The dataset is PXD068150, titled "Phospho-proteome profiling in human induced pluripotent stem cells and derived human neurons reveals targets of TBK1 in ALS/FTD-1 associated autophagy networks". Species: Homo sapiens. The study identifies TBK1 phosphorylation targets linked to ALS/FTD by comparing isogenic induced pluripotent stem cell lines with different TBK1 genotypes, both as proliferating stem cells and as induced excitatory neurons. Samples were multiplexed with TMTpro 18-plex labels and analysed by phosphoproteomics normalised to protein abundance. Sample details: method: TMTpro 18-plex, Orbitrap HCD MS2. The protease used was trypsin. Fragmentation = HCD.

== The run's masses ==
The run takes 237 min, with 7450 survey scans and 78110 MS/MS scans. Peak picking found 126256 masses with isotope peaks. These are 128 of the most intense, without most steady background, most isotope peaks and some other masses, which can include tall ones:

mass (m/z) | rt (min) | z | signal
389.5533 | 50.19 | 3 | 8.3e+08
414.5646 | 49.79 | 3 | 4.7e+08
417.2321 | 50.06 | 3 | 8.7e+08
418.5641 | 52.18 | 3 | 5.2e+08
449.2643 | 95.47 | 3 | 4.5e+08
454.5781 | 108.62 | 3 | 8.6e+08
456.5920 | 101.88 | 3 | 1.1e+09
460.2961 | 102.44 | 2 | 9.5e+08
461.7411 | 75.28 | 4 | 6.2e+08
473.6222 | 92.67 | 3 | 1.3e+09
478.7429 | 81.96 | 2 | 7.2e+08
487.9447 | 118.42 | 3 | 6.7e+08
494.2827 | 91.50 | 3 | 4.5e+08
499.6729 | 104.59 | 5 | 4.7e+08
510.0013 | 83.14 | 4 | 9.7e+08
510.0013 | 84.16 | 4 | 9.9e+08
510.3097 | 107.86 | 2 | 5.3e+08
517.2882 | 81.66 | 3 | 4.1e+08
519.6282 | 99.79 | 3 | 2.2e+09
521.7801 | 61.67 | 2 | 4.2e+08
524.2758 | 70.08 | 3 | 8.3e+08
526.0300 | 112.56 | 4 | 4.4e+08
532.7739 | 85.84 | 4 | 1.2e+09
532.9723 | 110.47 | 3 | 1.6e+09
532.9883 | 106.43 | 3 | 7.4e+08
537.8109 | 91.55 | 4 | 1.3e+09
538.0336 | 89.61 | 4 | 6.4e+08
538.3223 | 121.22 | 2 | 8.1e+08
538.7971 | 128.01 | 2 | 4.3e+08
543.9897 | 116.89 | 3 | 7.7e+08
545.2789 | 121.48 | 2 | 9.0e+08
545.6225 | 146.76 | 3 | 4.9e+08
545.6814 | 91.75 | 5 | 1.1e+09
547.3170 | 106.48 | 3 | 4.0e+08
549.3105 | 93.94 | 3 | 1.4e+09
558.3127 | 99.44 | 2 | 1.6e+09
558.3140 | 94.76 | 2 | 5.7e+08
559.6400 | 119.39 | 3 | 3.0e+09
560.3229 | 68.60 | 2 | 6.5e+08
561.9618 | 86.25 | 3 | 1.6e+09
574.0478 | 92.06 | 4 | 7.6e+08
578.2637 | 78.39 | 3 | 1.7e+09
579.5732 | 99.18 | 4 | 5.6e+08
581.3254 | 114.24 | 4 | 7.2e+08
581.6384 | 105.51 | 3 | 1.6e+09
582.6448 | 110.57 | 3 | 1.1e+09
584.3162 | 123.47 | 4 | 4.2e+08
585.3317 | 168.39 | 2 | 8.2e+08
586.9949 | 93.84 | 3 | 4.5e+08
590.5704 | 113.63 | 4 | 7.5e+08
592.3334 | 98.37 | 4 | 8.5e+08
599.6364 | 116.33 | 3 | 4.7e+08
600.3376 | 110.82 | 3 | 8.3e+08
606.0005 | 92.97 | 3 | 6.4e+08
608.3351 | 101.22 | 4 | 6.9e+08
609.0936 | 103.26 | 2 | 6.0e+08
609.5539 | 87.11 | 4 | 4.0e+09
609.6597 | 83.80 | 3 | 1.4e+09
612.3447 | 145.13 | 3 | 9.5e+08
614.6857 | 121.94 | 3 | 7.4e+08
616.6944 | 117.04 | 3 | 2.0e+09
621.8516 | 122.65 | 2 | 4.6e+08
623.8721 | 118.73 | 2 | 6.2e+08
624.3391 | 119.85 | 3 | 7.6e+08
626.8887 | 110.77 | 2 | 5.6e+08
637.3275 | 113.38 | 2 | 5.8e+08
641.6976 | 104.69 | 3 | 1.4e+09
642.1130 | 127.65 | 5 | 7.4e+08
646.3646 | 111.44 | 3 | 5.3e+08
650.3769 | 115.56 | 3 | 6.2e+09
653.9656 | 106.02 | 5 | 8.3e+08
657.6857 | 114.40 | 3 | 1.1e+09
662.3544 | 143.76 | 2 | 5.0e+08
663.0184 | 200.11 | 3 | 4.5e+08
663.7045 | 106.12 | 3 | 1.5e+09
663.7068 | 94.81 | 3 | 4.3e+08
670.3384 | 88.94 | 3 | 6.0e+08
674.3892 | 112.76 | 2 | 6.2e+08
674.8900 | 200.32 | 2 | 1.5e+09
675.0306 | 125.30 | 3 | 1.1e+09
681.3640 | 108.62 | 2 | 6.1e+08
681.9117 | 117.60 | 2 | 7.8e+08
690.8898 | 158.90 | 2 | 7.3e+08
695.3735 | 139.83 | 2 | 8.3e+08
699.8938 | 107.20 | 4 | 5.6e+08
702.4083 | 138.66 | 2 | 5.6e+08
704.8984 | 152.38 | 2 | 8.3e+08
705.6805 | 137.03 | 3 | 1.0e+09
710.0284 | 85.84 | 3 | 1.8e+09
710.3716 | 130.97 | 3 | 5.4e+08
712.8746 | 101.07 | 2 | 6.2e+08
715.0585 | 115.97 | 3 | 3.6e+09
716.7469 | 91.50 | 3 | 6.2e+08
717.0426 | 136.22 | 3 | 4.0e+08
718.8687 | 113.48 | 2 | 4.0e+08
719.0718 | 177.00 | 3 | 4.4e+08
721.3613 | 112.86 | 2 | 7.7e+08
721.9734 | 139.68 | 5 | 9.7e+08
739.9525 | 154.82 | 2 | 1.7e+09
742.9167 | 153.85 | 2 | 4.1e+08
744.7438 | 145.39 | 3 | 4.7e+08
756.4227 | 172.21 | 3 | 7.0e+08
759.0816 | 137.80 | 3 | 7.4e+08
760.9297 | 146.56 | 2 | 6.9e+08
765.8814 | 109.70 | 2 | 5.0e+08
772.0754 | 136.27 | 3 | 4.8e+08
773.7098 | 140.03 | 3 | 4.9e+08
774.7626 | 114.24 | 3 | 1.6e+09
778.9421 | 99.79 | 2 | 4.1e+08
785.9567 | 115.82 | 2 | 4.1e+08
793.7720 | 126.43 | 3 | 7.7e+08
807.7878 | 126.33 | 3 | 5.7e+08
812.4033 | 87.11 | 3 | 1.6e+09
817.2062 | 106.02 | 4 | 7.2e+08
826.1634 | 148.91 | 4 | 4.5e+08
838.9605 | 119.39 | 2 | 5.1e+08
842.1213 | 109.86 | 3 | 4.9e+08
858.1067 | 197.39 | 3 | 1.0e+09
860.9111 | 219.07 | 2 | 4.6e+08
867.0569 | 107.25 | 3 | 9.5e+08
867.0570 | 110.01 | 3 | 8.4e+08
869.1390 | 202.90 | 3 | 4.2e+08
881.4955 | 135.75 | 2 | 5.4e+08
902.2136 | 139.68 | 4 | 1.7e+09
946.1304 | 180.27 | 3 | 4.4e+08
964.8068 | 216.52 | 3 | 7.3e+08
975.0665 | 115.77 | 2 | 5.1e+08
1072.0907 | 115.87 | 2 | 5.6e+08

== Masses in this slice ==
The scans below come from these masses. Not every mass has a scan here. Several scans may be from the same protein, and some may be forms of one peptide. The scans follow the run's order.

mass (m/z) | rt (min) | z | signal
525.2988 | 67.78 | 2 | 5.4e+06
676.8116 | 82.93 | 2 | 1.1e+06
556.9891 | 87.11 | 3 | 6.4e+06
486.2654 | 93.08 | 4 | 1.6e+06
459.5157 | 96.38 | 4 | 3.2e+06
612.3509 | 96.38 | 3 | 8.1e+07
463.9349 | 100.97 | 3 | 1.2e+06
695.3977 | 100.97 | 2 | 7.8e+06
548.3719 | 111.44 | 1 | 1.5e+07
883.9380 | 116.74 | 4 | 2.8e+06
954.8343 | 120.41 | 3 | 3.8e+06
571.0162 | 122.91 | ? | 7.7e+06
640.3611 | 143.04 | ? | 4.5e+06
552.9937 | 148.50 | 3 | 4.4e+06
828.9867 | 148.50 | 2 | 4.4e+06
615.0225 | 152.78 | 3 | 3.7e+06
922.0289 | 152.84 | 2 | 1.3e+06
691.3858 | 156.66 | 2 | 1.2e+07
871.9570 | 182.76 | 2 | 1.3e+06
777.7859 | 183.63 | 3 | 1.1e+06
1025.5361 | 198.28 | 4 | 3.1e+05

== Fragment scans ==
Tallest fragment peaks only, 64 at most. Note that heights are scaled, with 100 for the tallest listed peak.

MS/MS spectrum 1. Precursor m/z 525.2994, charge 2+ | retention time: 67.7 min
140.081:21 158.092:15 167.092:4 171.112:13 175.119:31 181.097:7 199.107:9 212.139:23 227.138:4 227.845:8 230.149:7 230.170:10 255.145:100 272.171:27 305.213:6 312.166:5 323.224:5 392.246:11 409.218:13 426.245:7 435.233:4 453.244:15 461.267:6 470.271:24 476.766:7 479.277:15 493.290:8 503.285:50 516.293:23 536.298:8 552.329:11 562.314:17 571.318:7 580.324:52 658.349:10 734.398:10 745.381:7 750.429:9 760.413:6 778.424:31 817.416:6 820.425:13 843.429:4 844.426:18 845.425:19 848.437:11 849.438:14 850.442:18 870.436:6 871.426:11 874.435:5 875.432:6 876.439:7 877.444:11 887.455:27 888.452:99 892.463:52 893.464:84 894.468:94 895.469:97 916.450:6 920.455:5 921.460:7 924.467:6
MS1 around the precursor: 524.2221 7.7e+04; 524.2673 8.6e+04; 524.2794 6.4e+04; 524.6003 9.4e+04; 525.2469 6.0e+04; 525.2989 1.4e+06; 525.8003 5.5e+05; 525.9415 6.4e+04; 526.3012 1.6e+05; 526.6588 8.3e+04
What each peak is:
mz,ion
158.092,y1-NH3
175.119,y1
255.145,y2-NH3
272.171,y2
305.213,cleaved tag
392.246,b1
453.244,y4-NH3
461.267,b2-H2O
470.271,y4
479.277,b2
516.293,precursor-H2O++
552.329,a3
562.314,b3-H2O
571.318,y5
580.324,b3
658.349,y6
750.429,a5
760.413,b5-H2O
778.424,b5
Call: (+304.21)-SSTPTPR
Confidence: 99%
Source protein: Transducin-like enhancer protein 1 (TLE1, Q04724)

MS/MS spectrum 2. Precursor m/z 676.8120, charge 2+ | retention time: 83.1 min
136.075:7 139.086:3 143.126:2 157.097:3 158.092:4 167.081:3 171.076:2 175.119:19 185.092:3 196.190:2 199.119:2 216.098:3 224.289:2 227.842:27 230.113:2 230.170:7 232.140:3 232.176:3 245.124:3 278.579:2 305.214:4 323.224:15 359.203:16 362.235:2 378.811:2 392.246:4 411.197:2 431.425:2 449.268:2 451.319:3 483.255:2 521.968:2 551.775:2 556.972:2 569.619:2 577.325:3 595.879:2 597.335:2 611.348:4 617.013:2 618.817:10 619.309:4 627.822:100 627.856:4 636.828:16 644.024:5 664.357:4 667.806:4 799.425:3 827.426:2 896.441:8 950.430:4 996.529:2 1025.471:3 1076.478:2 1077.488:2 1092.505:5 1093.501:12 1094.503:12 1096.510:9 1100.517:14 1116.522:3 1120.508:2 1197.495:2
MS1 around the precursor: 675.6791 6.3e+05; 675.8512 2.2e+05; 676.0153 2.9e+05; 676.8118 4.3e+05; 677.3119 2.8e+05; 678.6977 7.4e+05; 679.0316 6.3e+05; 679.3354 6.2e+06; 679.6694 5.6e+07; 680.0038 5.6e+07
What each peak is:
mz,ion
136.075,imm(Y)
157.097,internal-PS-CO
158.092,y1-NH3
167.081,internal-PS-H2O
175.119,y1
185.092,internal-PS
216.098,internal-QS
245.124,y2-NH3
305.214,cleaved tag
359.203,y3
392.246,b1
449.268,b2
577.325,b3
627.822,precursor-H3PO4++
664.357,b4
667.806,precursor-H2O++
799.425,a5
827.426,b5
896.441,b6-H3PO4
Call: (+304.21)-SGQSYS(+79.97)PSR
Confidence: 99%
Source protein: ATPase WRNIP1 (WRNIP1, Q96S55)

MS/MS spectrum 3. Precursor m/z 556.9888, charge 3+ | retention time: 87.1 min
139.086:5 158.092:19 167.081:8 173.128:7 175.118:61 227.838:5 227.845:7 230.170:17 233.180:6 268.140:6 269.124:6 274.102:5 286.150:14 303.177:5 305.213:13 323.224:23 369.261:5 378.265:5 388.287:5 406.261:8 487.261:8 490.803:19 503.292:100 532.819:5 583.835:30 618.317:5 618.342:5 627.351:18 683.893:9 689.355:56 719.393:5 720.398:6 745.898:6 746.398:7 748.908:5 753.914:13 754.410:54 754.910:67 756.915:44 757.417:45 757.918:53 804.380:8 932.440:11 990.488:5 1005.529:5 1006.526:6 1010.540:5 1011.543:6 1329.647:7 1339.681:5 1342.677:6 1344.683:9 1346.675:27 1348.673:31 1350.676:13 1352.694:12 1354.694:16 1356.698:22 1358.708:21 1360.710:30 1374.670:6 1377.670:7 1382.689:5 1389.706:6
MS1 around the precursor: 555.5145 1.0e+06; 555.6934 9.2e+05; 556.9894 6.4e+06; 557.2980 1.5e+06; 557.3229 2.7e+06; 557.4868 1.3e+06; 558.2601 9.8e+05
What each peak is:
mz,ion
158.092,y1-NH3
175.118,y1
274.102,internal-ADS
286.150,y2-NH3
303.177,y2
305.213,cleaved tag
369.261,b1++
490.803,b3++
503.292,y4
583.835,b5++
618.317,y5
618.342,b6-H2O++
627.351,b6++
683.893,b7++
689.355,y6
804.380,y7
932.440,y8
Call: (+304.21)-K(+304.21)QDADSLQR
Confidence: 99%
Source protein: Farnesyl pyrophosphate synthase (FDPS, P14324)

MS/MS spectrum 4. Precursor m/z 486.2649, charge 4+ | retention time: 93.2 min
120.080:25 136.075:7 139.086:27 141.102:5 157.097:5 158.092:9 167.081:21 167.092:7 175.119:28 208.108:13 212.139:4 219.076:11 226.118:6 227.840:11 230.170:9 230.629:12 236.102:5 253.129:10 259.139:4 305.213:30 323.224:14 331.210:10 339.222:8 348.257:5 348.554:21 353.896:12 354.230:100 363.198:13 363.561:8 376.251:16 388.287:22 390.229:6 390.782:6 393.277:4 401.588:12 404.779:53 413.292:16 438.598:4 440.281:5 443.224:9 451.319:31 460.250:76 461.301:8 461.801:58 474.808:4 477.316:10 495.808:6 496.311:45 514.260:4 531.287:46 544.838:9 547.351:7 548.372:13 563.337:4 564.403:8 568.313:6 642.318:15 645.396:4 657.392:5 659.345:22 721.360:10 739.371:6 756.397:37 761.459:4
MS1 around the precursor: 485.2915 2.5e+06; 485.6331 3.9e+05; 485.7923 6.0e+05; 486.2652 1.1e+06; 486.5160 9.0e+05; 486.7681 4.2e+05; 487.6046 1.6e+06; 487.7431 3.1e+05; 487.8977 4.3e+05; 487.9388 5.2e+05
What each peak is:
mz,ion
158.092,y1-NH3
175.119,y1
226.118,internal-PQ
230.629,y4++
259.139,y2-NH3
305.213,cleaved tag
348.257,a1
363.198,y3
376.251,b1
404.779,b2++
443.224,y4-NH3
460.250,y4
461.801,b3++
496.311,b4-H3PO4++
514.260,y5-NH3
531.287,y5
544.838,b5-H3PO4++
547.351,internal-K(+304.21)N
642.318,y6-NH3
657.392,b7-H3PO4++
659.345,y6
739.371,y7-NH3
756.397,y7
Call: (+304.21)-AK(+304.21)NS(+79.97)PPQAPSTR
Confidence: 99%
Source protein: Serine/threonine-protein kinase 11-interacting protein (STK11IP, Q8N1F8)

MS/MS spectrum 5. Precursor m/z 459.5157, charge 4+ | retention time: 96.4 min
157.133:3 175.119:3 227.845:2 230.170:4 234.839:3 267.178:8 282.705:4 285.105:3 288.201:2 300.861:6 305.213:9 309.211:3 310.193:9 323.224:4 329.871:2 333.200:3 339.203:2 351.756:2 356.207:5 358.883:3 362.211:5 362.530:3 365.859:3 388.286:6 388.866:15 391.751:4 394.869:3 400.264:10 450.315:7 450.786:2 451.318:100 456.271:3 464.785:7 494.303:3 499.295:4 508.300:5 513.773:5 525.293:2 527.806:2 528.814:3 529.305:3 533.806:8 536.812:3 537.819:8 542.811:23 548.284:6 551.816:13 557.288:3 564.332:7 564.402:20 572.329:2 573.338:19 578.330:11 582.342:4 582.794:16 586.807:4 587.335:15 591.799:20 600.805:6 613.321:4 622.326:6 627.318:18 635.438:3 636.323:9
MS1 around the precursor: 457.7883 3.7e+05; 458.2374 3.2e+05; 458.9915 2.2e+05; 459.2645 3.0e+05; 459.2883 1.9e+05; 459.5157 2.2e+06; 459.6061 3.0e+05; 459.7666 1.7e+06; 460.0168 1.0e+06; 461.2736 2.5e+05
What each peak is:
mz,ion
282.705,y2++
305.213,cleaved tag
309.211,b2++
400.264,b4-H3PO4++
451.318,y1
464.785,b5-H3PO4++
508.300,b6-H3PO4++
513.773,b5++
548.284,b6-H2O++
551.816,b7-H3PO4++
557.288,b6++
564.402,y2
587.335,b8-H3PO4++
591.799,b7-H2O++
600.805,b7++
627.318,b8-H2O++
635.438,y3
636.323,b8++
Call: (+304.21)-RRLS(+79.97)ESSALK(+304.21)
Confidence: 99%
Source protein: ATPase WRNIP1 (WRNIP1, Q96S55)

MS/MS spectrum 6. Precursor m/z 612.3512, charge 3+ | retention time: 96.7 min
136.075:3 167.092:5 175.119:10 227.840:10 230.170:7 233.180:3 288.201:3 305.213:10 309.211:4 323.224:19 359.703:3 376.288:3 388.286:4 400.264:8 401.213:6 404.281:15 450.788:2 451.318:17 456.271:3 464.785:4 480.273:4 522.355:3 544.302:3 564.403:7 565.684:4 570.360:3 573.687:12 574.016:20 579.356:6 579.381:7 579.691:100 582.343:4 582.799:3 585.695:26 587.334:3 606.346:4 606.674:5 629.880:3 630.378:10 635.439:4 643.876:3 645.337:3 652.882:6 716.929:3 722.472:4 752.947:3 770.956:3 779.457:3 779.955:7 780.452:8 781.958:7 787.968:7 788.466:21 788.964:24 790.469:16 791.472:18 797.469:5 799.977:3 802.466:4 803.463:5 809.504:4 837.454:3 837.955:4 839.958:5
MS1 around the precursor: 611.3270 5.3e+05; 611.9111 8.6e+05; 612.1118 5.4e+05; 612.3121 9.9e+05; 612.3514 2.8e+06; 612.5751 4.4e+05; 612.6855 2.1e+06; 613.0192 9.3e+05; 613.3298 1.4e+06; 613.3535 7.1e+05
Same neutral mass as scan 5, in a different charge state and at about the same time. The peaks in common include that scan's b2++, y1, y2 and y3.
What each peak is:
mz,ion
305.213,cleaved tag
309.211,b2++
400.264,b4-H3PO4++
451.318,y1
464.785,b5-H3PO4++
564.403,y2
579.691,precursor-H3PO4+++
587.334,b8-H3PO4++
606.346,precursor-H2O+++
606.674,precursor-NH3+++
635.439,y3
643.876,b9-H3PO4++
722.472,y4
809.504,y5
Call: (+304.21)-RRLS(+79.97)ESSALK(+304.21)
Confidence: 99%
Source protein: ATPase WRNIP1 (WRNIP1, Q96S55)

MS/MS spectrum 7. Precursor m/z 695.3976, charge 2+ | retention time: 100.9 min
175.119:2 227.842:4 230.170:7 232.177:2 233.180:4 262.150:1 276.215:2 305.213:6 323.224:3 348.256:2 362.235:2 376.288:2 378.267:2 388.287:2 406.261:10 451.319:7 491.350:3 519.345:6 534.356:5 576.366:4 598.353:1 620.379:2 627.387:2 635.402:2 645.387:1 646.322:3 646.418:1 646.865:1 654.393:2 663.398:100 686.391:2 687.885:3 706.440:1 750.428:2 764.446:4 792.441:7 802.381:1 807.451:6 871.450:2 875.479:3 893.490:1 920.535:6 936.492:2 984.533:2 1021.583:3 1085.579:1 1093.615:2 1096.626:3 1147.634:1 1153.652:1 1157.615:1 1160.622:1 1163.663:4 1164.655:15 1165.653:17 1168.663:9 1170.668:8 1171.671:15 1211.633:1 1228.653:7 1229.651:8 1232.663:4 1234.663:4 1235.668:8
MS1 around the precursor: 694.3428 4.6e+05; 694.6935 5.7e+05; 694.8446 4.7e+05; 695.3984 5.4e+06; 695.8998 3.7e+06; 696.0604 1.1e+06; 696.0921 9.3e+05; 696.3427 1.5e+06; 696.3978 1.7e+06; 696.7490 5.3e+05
What each peak is:
mz,ion
305.213,cleaved tag
451.319,y1
534.356,y2-CH4SO
576.366,b3
598.353,y2
635.402,a4
645.387,b4-H2O
663.398,b4
686.391,precursor-H2O++
750.428,y4-CH4SO
764.446,a5
792.441,b5
875.479,b6-CH4SO
Call: (+304.21)-LSASEM(+15.99)K(+304.21)
Confidence: 85%
Could also be: something else (prob. 15%)
Source protein: Calcium and integrin-binding protein 1 (CIB1, Q99828)

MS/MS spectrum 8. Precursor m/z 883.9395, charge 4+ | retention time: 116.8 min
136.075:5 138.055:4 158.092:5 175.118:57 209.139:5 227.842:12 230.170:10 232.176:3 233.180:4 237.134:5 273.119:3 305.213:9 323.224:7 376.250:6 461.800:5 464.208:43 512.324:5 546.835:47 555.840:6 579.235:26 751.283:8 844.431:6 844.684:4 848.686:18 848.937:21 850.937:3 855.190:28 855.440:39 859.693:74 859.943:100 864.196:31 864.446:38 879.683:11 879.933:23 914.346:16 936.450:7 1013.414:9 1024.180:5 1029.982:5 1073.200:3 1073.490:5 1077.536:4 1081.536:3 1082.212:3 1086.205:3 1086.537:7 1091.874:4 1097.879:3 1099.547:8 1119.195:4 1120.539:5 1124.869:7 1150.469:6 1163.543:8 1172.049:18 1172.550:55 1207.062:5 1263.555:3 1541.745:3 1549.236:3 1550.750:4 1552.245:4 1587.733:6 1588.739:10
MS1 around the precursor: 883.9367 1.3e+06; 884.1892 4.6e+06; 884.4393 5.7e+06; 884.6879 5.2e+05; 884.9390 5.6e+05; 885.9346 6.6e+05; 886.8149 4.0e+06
What each peak is:
mz,ion
136.075,imm(Y)
158.092,y1-NH3
175.118,y1
209.139,internal-HV-CO
237.134,internal-HV
273.119,y2-NH3
305.213,cleaved tag
376.250,b1
461.800,b3++
464.208,y4
512.324,b4++
546.835,b5-H3PO4++
579.235,y5
751.283,y7
879.683,precursor-NH3++++
879.933,precursor-NH3++++ iso1
914.346,y8
936.450,y18++
1013.414,y9
1150.469,y10
1163.543,y23-NH3++
1172.049,y23++
1263.555,y11
1587.733,y15
1588.739,y15 iso1
Call: (+304.21)-ANK(+304.21)TS(+79.97)PTSGEGARPGGIIHVYGDDSSDR
Confidence: 95%
Source protein: C-Jun-amino-terminal kinase-interacting protein 3 (MAPK8IP3, Q9UPT6)

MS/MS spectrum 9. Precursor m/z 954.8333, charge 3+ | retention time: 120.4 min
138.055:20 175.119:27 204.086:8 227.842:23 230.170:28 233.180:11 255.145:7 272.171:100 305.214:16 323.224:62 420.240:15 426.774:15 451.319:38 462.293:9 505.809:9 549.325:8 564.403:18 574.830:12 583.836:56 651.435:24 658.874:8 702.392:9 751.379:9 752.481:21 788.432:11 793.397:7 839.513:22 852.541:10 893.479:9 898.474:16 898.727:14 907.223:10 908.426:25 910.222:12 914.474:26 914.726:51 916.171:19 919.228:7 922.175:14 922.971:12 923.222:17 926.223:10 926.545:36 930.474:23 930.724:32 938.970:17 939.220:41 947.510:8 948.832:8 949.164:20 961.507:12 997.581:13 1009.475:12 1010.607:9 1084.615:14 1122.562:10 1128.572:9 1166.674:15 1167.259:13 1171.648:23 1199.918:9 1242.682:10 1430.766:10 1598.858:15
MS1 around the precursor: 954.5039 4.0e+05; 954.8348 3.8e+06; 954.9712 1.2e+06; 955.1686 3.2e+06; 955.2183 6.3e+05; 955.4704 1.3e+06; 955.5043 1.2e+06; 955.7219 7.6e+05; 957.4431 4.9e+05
What each peak is:
mz,ion
305.214,cleaved tag
426.774,b2++
451.319,y1
462.293,b3++
505.809,b4++
549.325,b5++
564.403,y2
583.836,b6-H3PO4++
651.435,y3
751.379,b9-H2O++
752.481,y4
839.513,y5
852.541,b2
922.175,precursor-H3PO4+++
926.545,y6
948.832,precursor-H2O+++
949.164,precursor-NH3+++
997.581,y7
1010.607,b4
1084.615,y8
1171.648,y9
1242.682,y10
1430.766,y12
1598.858,y14
Call: (+304.21)-K(+304.21)DASSS(+79.97)PASTASSASSTSLK(+304.21)
Confidence: 98%
Source protein: Transducin-like enhancer protein 1 (TLE1, Q04724)

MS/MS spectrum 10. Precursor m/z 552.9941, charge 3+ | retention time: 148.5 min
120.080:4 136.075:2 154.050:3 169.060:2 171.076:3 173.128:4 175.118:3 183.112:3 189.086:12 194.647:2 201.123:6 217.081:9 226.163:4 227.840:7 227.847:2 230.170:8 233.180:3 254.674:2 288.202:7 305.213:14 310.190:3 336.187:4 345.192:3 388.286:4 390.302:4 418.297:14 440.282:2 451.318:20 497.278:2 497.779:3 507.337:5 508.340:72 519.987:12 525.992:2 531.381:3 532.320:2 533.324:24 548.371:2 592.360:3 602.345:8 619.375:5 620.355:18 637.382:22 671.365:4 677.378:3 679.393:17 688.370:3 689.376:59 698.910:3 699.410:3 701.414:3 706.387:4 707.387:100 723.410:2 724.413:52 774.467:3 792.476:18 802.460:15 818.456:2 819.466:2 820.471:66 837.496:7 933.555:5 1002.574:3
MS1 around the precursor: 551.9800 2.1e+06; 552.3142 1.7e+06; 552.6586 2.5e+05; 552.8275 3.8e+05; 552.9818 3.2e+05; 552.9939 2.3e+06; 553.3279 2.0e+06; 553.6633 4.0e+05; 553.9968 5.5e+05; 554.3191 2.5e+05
What each peak is:
mz,ion
173.128,internal-SI-CO
183.112,internal-SI-H2O
189.086,internal-SE-CO
201.123,internal-SI
217.081,internal-SE
226.163,y1++
254.674,y2++
305.213,cleaved tag
310.190,y3-H2O++
390.302,a1
418.297,b1
451.318,y1
508.340,y2
533.324,b2
592.360,a3
602.345,b3-H2O
619.375,y3-H2O
620.355,b3
637.382,y3
679.393,a4
689.376,b4-H2O
707.387,b4
724.413,y4
792.476,a5
802.460,b5-H2O
820.471,b5
837.496,y5
933.555,b6
1002.574,b7-H2O
Call: (+304.21)-LDSSIISEGK(+304.21)
Confidence: 99%
Source protein: Cell division cycle protein 27 homolog (CDC27, P30260)

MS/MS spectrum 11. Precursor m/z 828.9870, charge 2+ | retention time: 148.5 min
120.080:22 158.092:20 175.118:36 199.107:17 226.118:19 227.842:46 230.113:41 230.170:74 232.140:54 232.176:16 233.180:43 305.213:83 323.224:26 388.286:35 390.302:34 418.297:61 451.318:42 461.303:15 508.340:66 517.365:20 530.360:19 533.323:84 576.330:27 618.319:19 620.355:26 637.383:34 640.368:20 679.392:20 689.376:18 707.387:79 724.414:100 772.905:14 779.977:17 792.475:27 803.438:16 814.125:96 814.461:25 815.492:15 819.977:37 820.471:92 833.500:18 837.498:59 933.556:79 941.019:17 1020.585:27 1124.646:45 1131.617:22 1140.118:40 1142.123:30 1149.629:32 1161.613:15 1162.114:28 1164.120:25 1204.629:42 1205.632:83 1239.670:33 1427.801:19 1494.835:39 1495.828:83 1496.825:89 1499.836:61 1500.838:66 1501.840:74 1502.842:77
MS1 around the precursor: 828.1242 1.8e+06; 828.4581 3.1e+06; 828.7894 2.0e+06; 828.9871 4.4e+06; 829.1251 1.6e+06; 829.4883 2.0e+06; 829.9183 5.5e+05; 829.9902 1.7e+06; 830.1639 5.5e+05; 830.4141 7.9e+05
The same neutral mass as scan 10, at another charge and at about the same time. The peaks in common include scan 10's b4, b5, b6, y1, y2, y3, y4 and y5.
What each peak is:
mz,ion
305.213,cleaved tag
390.302,a1
418.297,b1
451.318,y1
508.340,y2
533.323,b2
620.355,b3
637.383,y3
679.392,a4
689.376,b4-H2O
707.387,b4
724.414,y4
792.475,a5
819.977,precursor-H2O++
820.471,b5
837.498,y5
933.556,b6
1020.585,b7
1124.646,y8
1131.617,b8-H2O
1149.629,b8
1239.670,y9
Call: (+304.21)-LDSSIISEGK(+304.21)
Confidence: 99%
Source protein: Cell division cycle protein 27 homolog (CDC27, P30260)

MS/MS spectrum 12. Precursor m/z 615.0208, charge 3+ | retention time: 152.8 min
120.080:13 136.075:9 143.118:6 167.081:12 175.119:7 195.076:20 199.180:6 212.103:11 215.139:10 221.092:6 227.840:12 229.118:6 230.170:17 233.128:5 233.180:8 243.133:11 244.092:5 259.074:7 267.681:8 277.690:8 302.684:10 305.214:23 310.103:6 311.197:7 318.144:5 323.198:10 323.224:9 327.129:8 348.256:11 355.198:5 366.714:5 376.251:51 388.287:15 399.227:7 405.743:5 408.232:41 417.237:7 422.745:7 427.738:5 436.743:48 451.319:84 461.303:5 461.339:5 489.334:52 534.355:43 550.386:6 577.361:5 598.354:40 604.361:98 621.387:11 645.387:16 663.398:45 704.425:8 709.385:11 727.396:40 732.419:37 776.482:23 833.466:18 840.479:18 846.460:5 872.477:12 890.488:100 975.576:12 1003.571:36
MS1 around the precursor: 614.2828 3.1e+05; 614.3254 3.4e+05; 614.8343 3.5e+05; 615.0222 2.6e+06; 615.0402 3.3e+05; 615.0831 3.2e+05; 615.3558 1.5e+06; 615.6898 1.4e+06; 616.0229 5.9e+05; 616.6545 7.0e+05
What each peak is:
mz,ion
215.139,internal-LE-CO
229.118,internal-LD
243.133,internal-LE
244.092,internal-DQ
305.214,cleaved tag
348.256,a1
355.198,y3-H2O++
376.251,b1
451.319,y1
461.339,a2
489.334,b2
534.355,y2-CH4SO
598.354,y2
604.361,b3
663.398,y3-CH4SO
704.425,a4
709.385,y3-H2O
727.396,y3
732.419,b4
776.482,y4-CH4SO
833.466,b5
840.479,y4
872.477,b6-H2O
890.488,b6
975.576,a7
1003.571,b7
Call: (+304.21)-ALDQTGLLEM(+15.99)K(+304.21)
Confidence: 99%
Source protein: Protein transport protein Sec23B (SEC23B, Q15437) (or a close relative)

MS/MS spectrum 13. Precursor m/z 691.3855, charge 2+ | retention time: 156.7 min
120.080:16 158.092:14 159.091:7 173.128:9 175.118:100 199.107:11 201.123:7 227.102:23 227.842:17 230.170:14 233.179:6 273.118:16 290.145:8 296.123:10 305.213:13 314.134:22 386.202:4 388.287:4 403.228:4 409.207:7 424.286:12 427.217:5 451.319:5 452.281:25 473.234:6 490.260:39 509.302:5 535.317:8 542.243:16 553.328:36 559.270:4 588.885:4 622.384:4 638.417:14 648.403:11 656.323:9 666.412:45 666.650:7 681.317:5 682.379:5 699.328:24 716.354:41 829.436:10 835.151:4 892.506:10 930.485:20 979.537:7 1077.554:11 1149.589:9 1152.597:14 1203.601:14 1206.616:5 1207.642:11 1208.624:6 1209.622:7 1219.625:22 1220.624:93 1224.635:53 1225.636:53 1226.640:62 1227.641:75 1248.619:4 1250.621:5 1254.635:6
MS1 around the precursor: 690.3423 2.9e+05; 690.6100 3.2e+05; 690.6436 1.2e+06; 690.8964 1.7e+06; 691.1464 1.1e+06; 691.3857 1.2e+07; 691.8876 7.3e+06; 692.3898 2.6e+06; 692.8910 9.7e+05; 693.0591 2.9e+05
What each peak is:
mz,ion
120.080,imm(F)
158.092,y1-NH3
173.128,internal-SL-CO
175.118,y1
199.107,internal-PE-CO
201.123,internal-SL
227.102,internal-PE
273.118,y2-NH3
290.145,y2
296.123,internal-PES-H2O
305.213,cleaved tag
314.134,internal-PES
386.202,y3-NH3
403.228,y3
424.286,a1
427.217,internal-IPES
452.281,b1
473.234,y4-NH3
490.260,y4
535.317,b2-H2O
542.243,internal-PESLD
553.328,b2
638.417,a3
648.403,b3-H2O
666.412,b3
682.379,precursor-H2O++
699.328,y6-NH3
716.354,y6
829.436,y7
892.506,b5
930.485,y8
979.537,b6
1207.642,b8
Call: (+304.21)-FTIPESLDR
Confidence: 99%
Source protein: Transducin-like enhancer protein 1 (TLE1, Q04724)

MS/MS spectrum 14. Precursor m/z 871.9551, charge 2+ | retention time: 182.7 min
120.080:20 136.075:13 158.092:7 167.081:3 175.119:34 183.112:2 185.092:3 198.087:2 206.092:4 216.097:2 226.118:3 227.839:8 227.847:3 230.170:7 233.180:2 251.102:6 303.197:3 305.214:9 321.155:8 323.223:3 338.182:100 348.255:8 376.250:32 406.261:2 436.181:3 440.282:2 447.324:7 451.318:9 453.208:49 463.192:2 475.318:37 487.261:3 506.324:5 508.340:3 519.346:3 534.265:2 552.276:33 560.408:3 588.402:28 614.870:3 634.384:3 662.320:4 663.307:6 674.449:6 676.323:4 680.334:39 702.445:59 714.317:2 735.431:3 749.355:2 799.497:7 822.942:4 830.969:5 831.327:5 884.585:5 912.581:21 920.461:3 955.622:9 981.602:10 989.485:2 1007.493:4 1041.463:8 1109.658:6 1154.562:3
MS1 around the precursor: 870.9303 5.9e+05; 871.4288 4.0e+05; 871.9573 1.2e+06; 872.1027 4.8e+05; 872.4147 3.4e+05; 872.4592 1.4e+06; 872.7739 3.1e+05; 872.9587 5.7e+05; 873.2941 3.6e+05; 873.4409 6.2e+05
What each peak is:
mz,ion
136.075,imm(Y)
158.092,y1-NH3
175.119,y1
305.214,cleaved tag
321.155,y2-NH3
338.182,y2
348.255,a1
376.250,b1
436.181,y3-NH3
447.324,a2
453.208,y3
475.318,b2
534.265,y4-H2O
552.276,y4
560.408,a3
588.402,b3
662.320,y5-H2O
663.307,y5-NH3
674.449,a4
680.334,y5
702.445,b4
799.497,b5
831.327,y6
884.585,a6
912.581,b6
1041.463,y8
Call: (+304.21)-AVLNPLC(+47.98)QVDYR
Confidence: 90%
Source protein: Protein transport protein Sec23B (SEC23B, Q15437) (or a close relative)

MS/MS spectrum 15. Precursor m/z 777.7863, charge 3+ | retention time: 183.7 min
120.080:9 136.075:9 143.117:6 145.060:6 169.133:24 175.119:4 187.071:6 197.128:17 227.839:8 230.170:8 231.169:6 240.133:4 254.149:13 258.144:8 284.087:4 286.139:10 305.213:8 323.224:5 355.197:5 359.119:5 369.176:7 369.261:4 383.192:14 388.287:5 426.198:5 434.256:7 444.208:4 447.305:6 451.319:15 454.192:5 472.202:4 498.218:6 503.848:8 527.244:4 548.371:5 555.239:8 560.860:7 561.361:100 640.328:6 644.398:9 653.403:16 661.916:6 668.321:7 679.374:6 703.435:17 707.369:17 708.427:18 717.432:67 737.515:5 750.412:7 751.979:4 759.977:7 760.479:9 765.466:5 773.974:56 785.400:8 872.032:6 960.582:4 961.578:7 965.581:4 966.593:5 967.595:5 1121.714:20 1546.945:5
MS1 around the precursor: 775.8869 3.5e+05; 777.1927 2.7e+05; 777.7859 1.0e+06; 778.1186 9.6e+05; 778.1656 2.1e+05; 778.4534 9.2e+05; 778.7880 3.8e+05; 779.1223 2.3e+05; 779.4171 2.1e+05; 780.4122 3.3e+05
What each peak is:
mz,ion
169.133,internal-PV-CO
187.071,internal-GE
197.128,internal-PV
231.169,y2
254.149,internal-PVG
286.139,internal-GLD
305.213,cleaved tag
359.119,internal-GEN(+0.98)G
369.261,b1++
383.192,internal-GLDP
447.305,b3++
498.218,internal-PVGEN(+0.98)
503.848,b4++
555.239,internal-PVGEN(+0.98)G
561.361,b5++
644.398,b7-H2O++
653.403,b7++
708.427,b8-H2O++
717.432,b8++
737.515,b1
765.466,b9-NH3++
773.974,b9++
785.400,y8
872.032,b11++
1121.714,b5
1546.945,b9
Call: (+304.21)-K(+304.21)VGLDPSQLPVGEN(+0.98)GIV
Confidence: 95%
Source protein: Methylthioribulose-1-phosphate dehydratase (APIP, Q96GX9)

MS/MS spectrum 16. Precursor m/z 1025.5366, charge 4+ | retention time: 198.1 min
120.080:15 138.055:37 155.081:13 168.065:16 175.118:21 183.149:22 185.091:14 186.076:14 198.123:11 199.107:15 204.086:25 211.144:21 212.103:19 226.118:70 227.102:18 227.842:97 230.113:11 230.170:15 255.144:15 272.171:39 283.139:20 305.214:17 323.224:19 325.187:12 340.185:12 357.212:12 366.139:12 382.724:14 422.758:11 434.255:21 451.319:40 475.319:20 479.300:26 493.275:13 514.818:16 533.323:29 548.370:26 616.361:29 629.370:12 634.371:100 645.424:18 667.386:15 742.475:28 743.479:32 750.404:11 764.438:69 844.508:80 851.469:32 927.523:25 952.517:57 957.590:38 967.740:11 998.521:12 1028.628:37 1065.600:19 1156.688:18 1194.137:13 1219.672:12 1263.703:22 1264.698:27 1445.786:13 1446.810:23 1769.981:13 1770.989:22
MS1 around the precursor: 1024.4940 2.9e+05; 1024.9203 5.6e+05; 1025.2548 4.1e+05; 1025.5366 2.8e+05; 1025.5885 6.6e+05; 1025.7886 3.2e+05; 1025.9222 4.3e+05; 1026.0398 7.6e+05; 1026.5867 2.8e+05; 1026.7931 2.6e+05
What each peak is:
mz,ion
155.081,internal-GP
175.118,y1
183.149,internal-PI-CO
185.091,internal-SP
198.123,internal-PQ-CO
199.107,internal-TP
211.144,internal-PI
212.103,internal-PN
226.118,internal-PQ
230.113,internal-QT
255.144,y2-NH3
272.171,y2
283.139,internal-GPQ
305.214,cleaved tag
325.187,internal-PQV
382.724,y7++
434.255,b1
493.275,internal-PPNAL
533.323,b2
616.361,b3-H2O
634.371,b3
667.386,y6
764.438,y7
844.508,b5
851.469,y8
952.517,y9
957.590,b6
1028.628,b7
1065.600,y10
1156.688,b8
1263.703,y12
1264.698,y12 iso1
1769.981,y17-H3PO4
1770.989,y17-H3PO4 iso1
Call: (+304.21)-EVTPILAQTQSSGPQTSTTPQVLS(+79.97)PTITSPPNALPR
Confidence: 80%
Could also be: something else (prob. 20%)
Source protein: Cell division cycle protein 27 homolog (CDC27, P30260), if the peptide is right

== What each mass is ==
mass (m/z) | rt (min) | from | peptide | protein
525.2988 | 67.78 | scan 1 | (+304.21)-SSTPTPR | TLE1
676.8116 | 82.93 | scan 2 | (+304.21)-SGQSYS(+79.97)PSR | WRNIP1
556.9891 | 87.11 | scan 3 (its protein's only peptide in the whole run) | (+304.21)-K(+304.21)QDADSLQR | FDPS (rests on one peptide)
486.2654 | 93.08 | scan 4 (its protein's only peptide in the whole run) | (+304.21)-AK(+304.21)NS(+79.97)PPQAPSTR | STK11IP (rests on one peptide)
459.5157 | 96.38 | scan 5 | (+304.21)-RRLS(+79.97)ESSALK(+304.21) | WRNIP1
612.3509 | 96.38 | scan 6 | (+304.21)-RRLS(+79.97)ESSALK(+304.21) | WRNIP1
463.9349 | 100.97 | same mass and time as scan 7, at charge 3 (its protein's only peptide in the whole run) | (+304.21)-LSASEM(+15.99)K(+304.21) | CIB1 (rests on one peptide)
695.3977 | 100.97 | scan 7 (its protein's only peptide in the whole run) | (+304.21)-LSASEM(+15.99)K(+304.21) | CIB1 (rests on one peptide)
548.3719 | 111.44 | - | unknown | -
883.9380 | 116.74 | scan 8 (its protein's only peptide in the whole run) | (+304.21)-ANK(+304.21)TS(+79.97)PTSGEGARPGGIIHVYGDDSSDR | MAPK8IP3 (rests on one peptide)
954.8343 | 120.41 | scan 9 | (+304.21)-K(+304.21)DASSS(+79.97)PASTASSASSTSLK(+304.21) | TLE1
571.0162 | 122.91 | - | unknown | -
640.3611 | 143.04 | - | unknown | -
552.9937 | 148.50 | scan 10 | (+304.21)-LDSSIISEGK(+304.21) | CDC27
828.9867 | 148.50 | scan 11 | (+304.21)-LDSSIISEGK(+304.21) | CDC27
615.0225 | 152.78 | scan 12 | (+304.21)-ALDQTGLLEM(+15.99)K(+304.21) | SEC23B (or a close relative)
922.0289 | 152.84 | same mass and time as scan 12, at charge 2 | (+304.21)-ALDQTGLLEM(+15.99)K(+304.21) | SEC23B (or a close relative)
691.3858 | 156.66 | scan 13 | (+304.21)-FTIPESLDR | TLE1
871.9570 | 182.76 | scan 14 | (+304.21)-AVLNPLC(+47.98)QVDYR | SEC23B (or a close relative)
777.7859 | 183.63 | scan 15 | (+304.21)-K(+304.21)VGLDPSQLPVGEN(+0.98)GIV | APIP
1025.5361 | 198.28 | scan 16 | (+304.21)-EVTPILAQTQSSGPQTSTTPQVLS(+79.97)PTITSPPNALPR (uncertain) | CDC27, if the peptide is right

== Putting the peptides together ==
- Scans 1, 9 and 13: 3 peptides of Transducin-like enhancer protein 1 (TLE1, Q04724). These scans cover residues 20-28, 281-300 and 317-323 of its 770 residues.
- Scans 2, 5 and 6: 2 peptides of ATPase WRNIP1 (WRNIP1, Q96S55). These scans cover residues 72-81 and 465-473 of its 665 residues.
- Scans 12 and 14: 2 peptides of Protein transport protein Sec23B (SEC23B, Q15437). These scans cover residues 68-79 and 353-363 of its 767 residues. Each could also come from a close relative.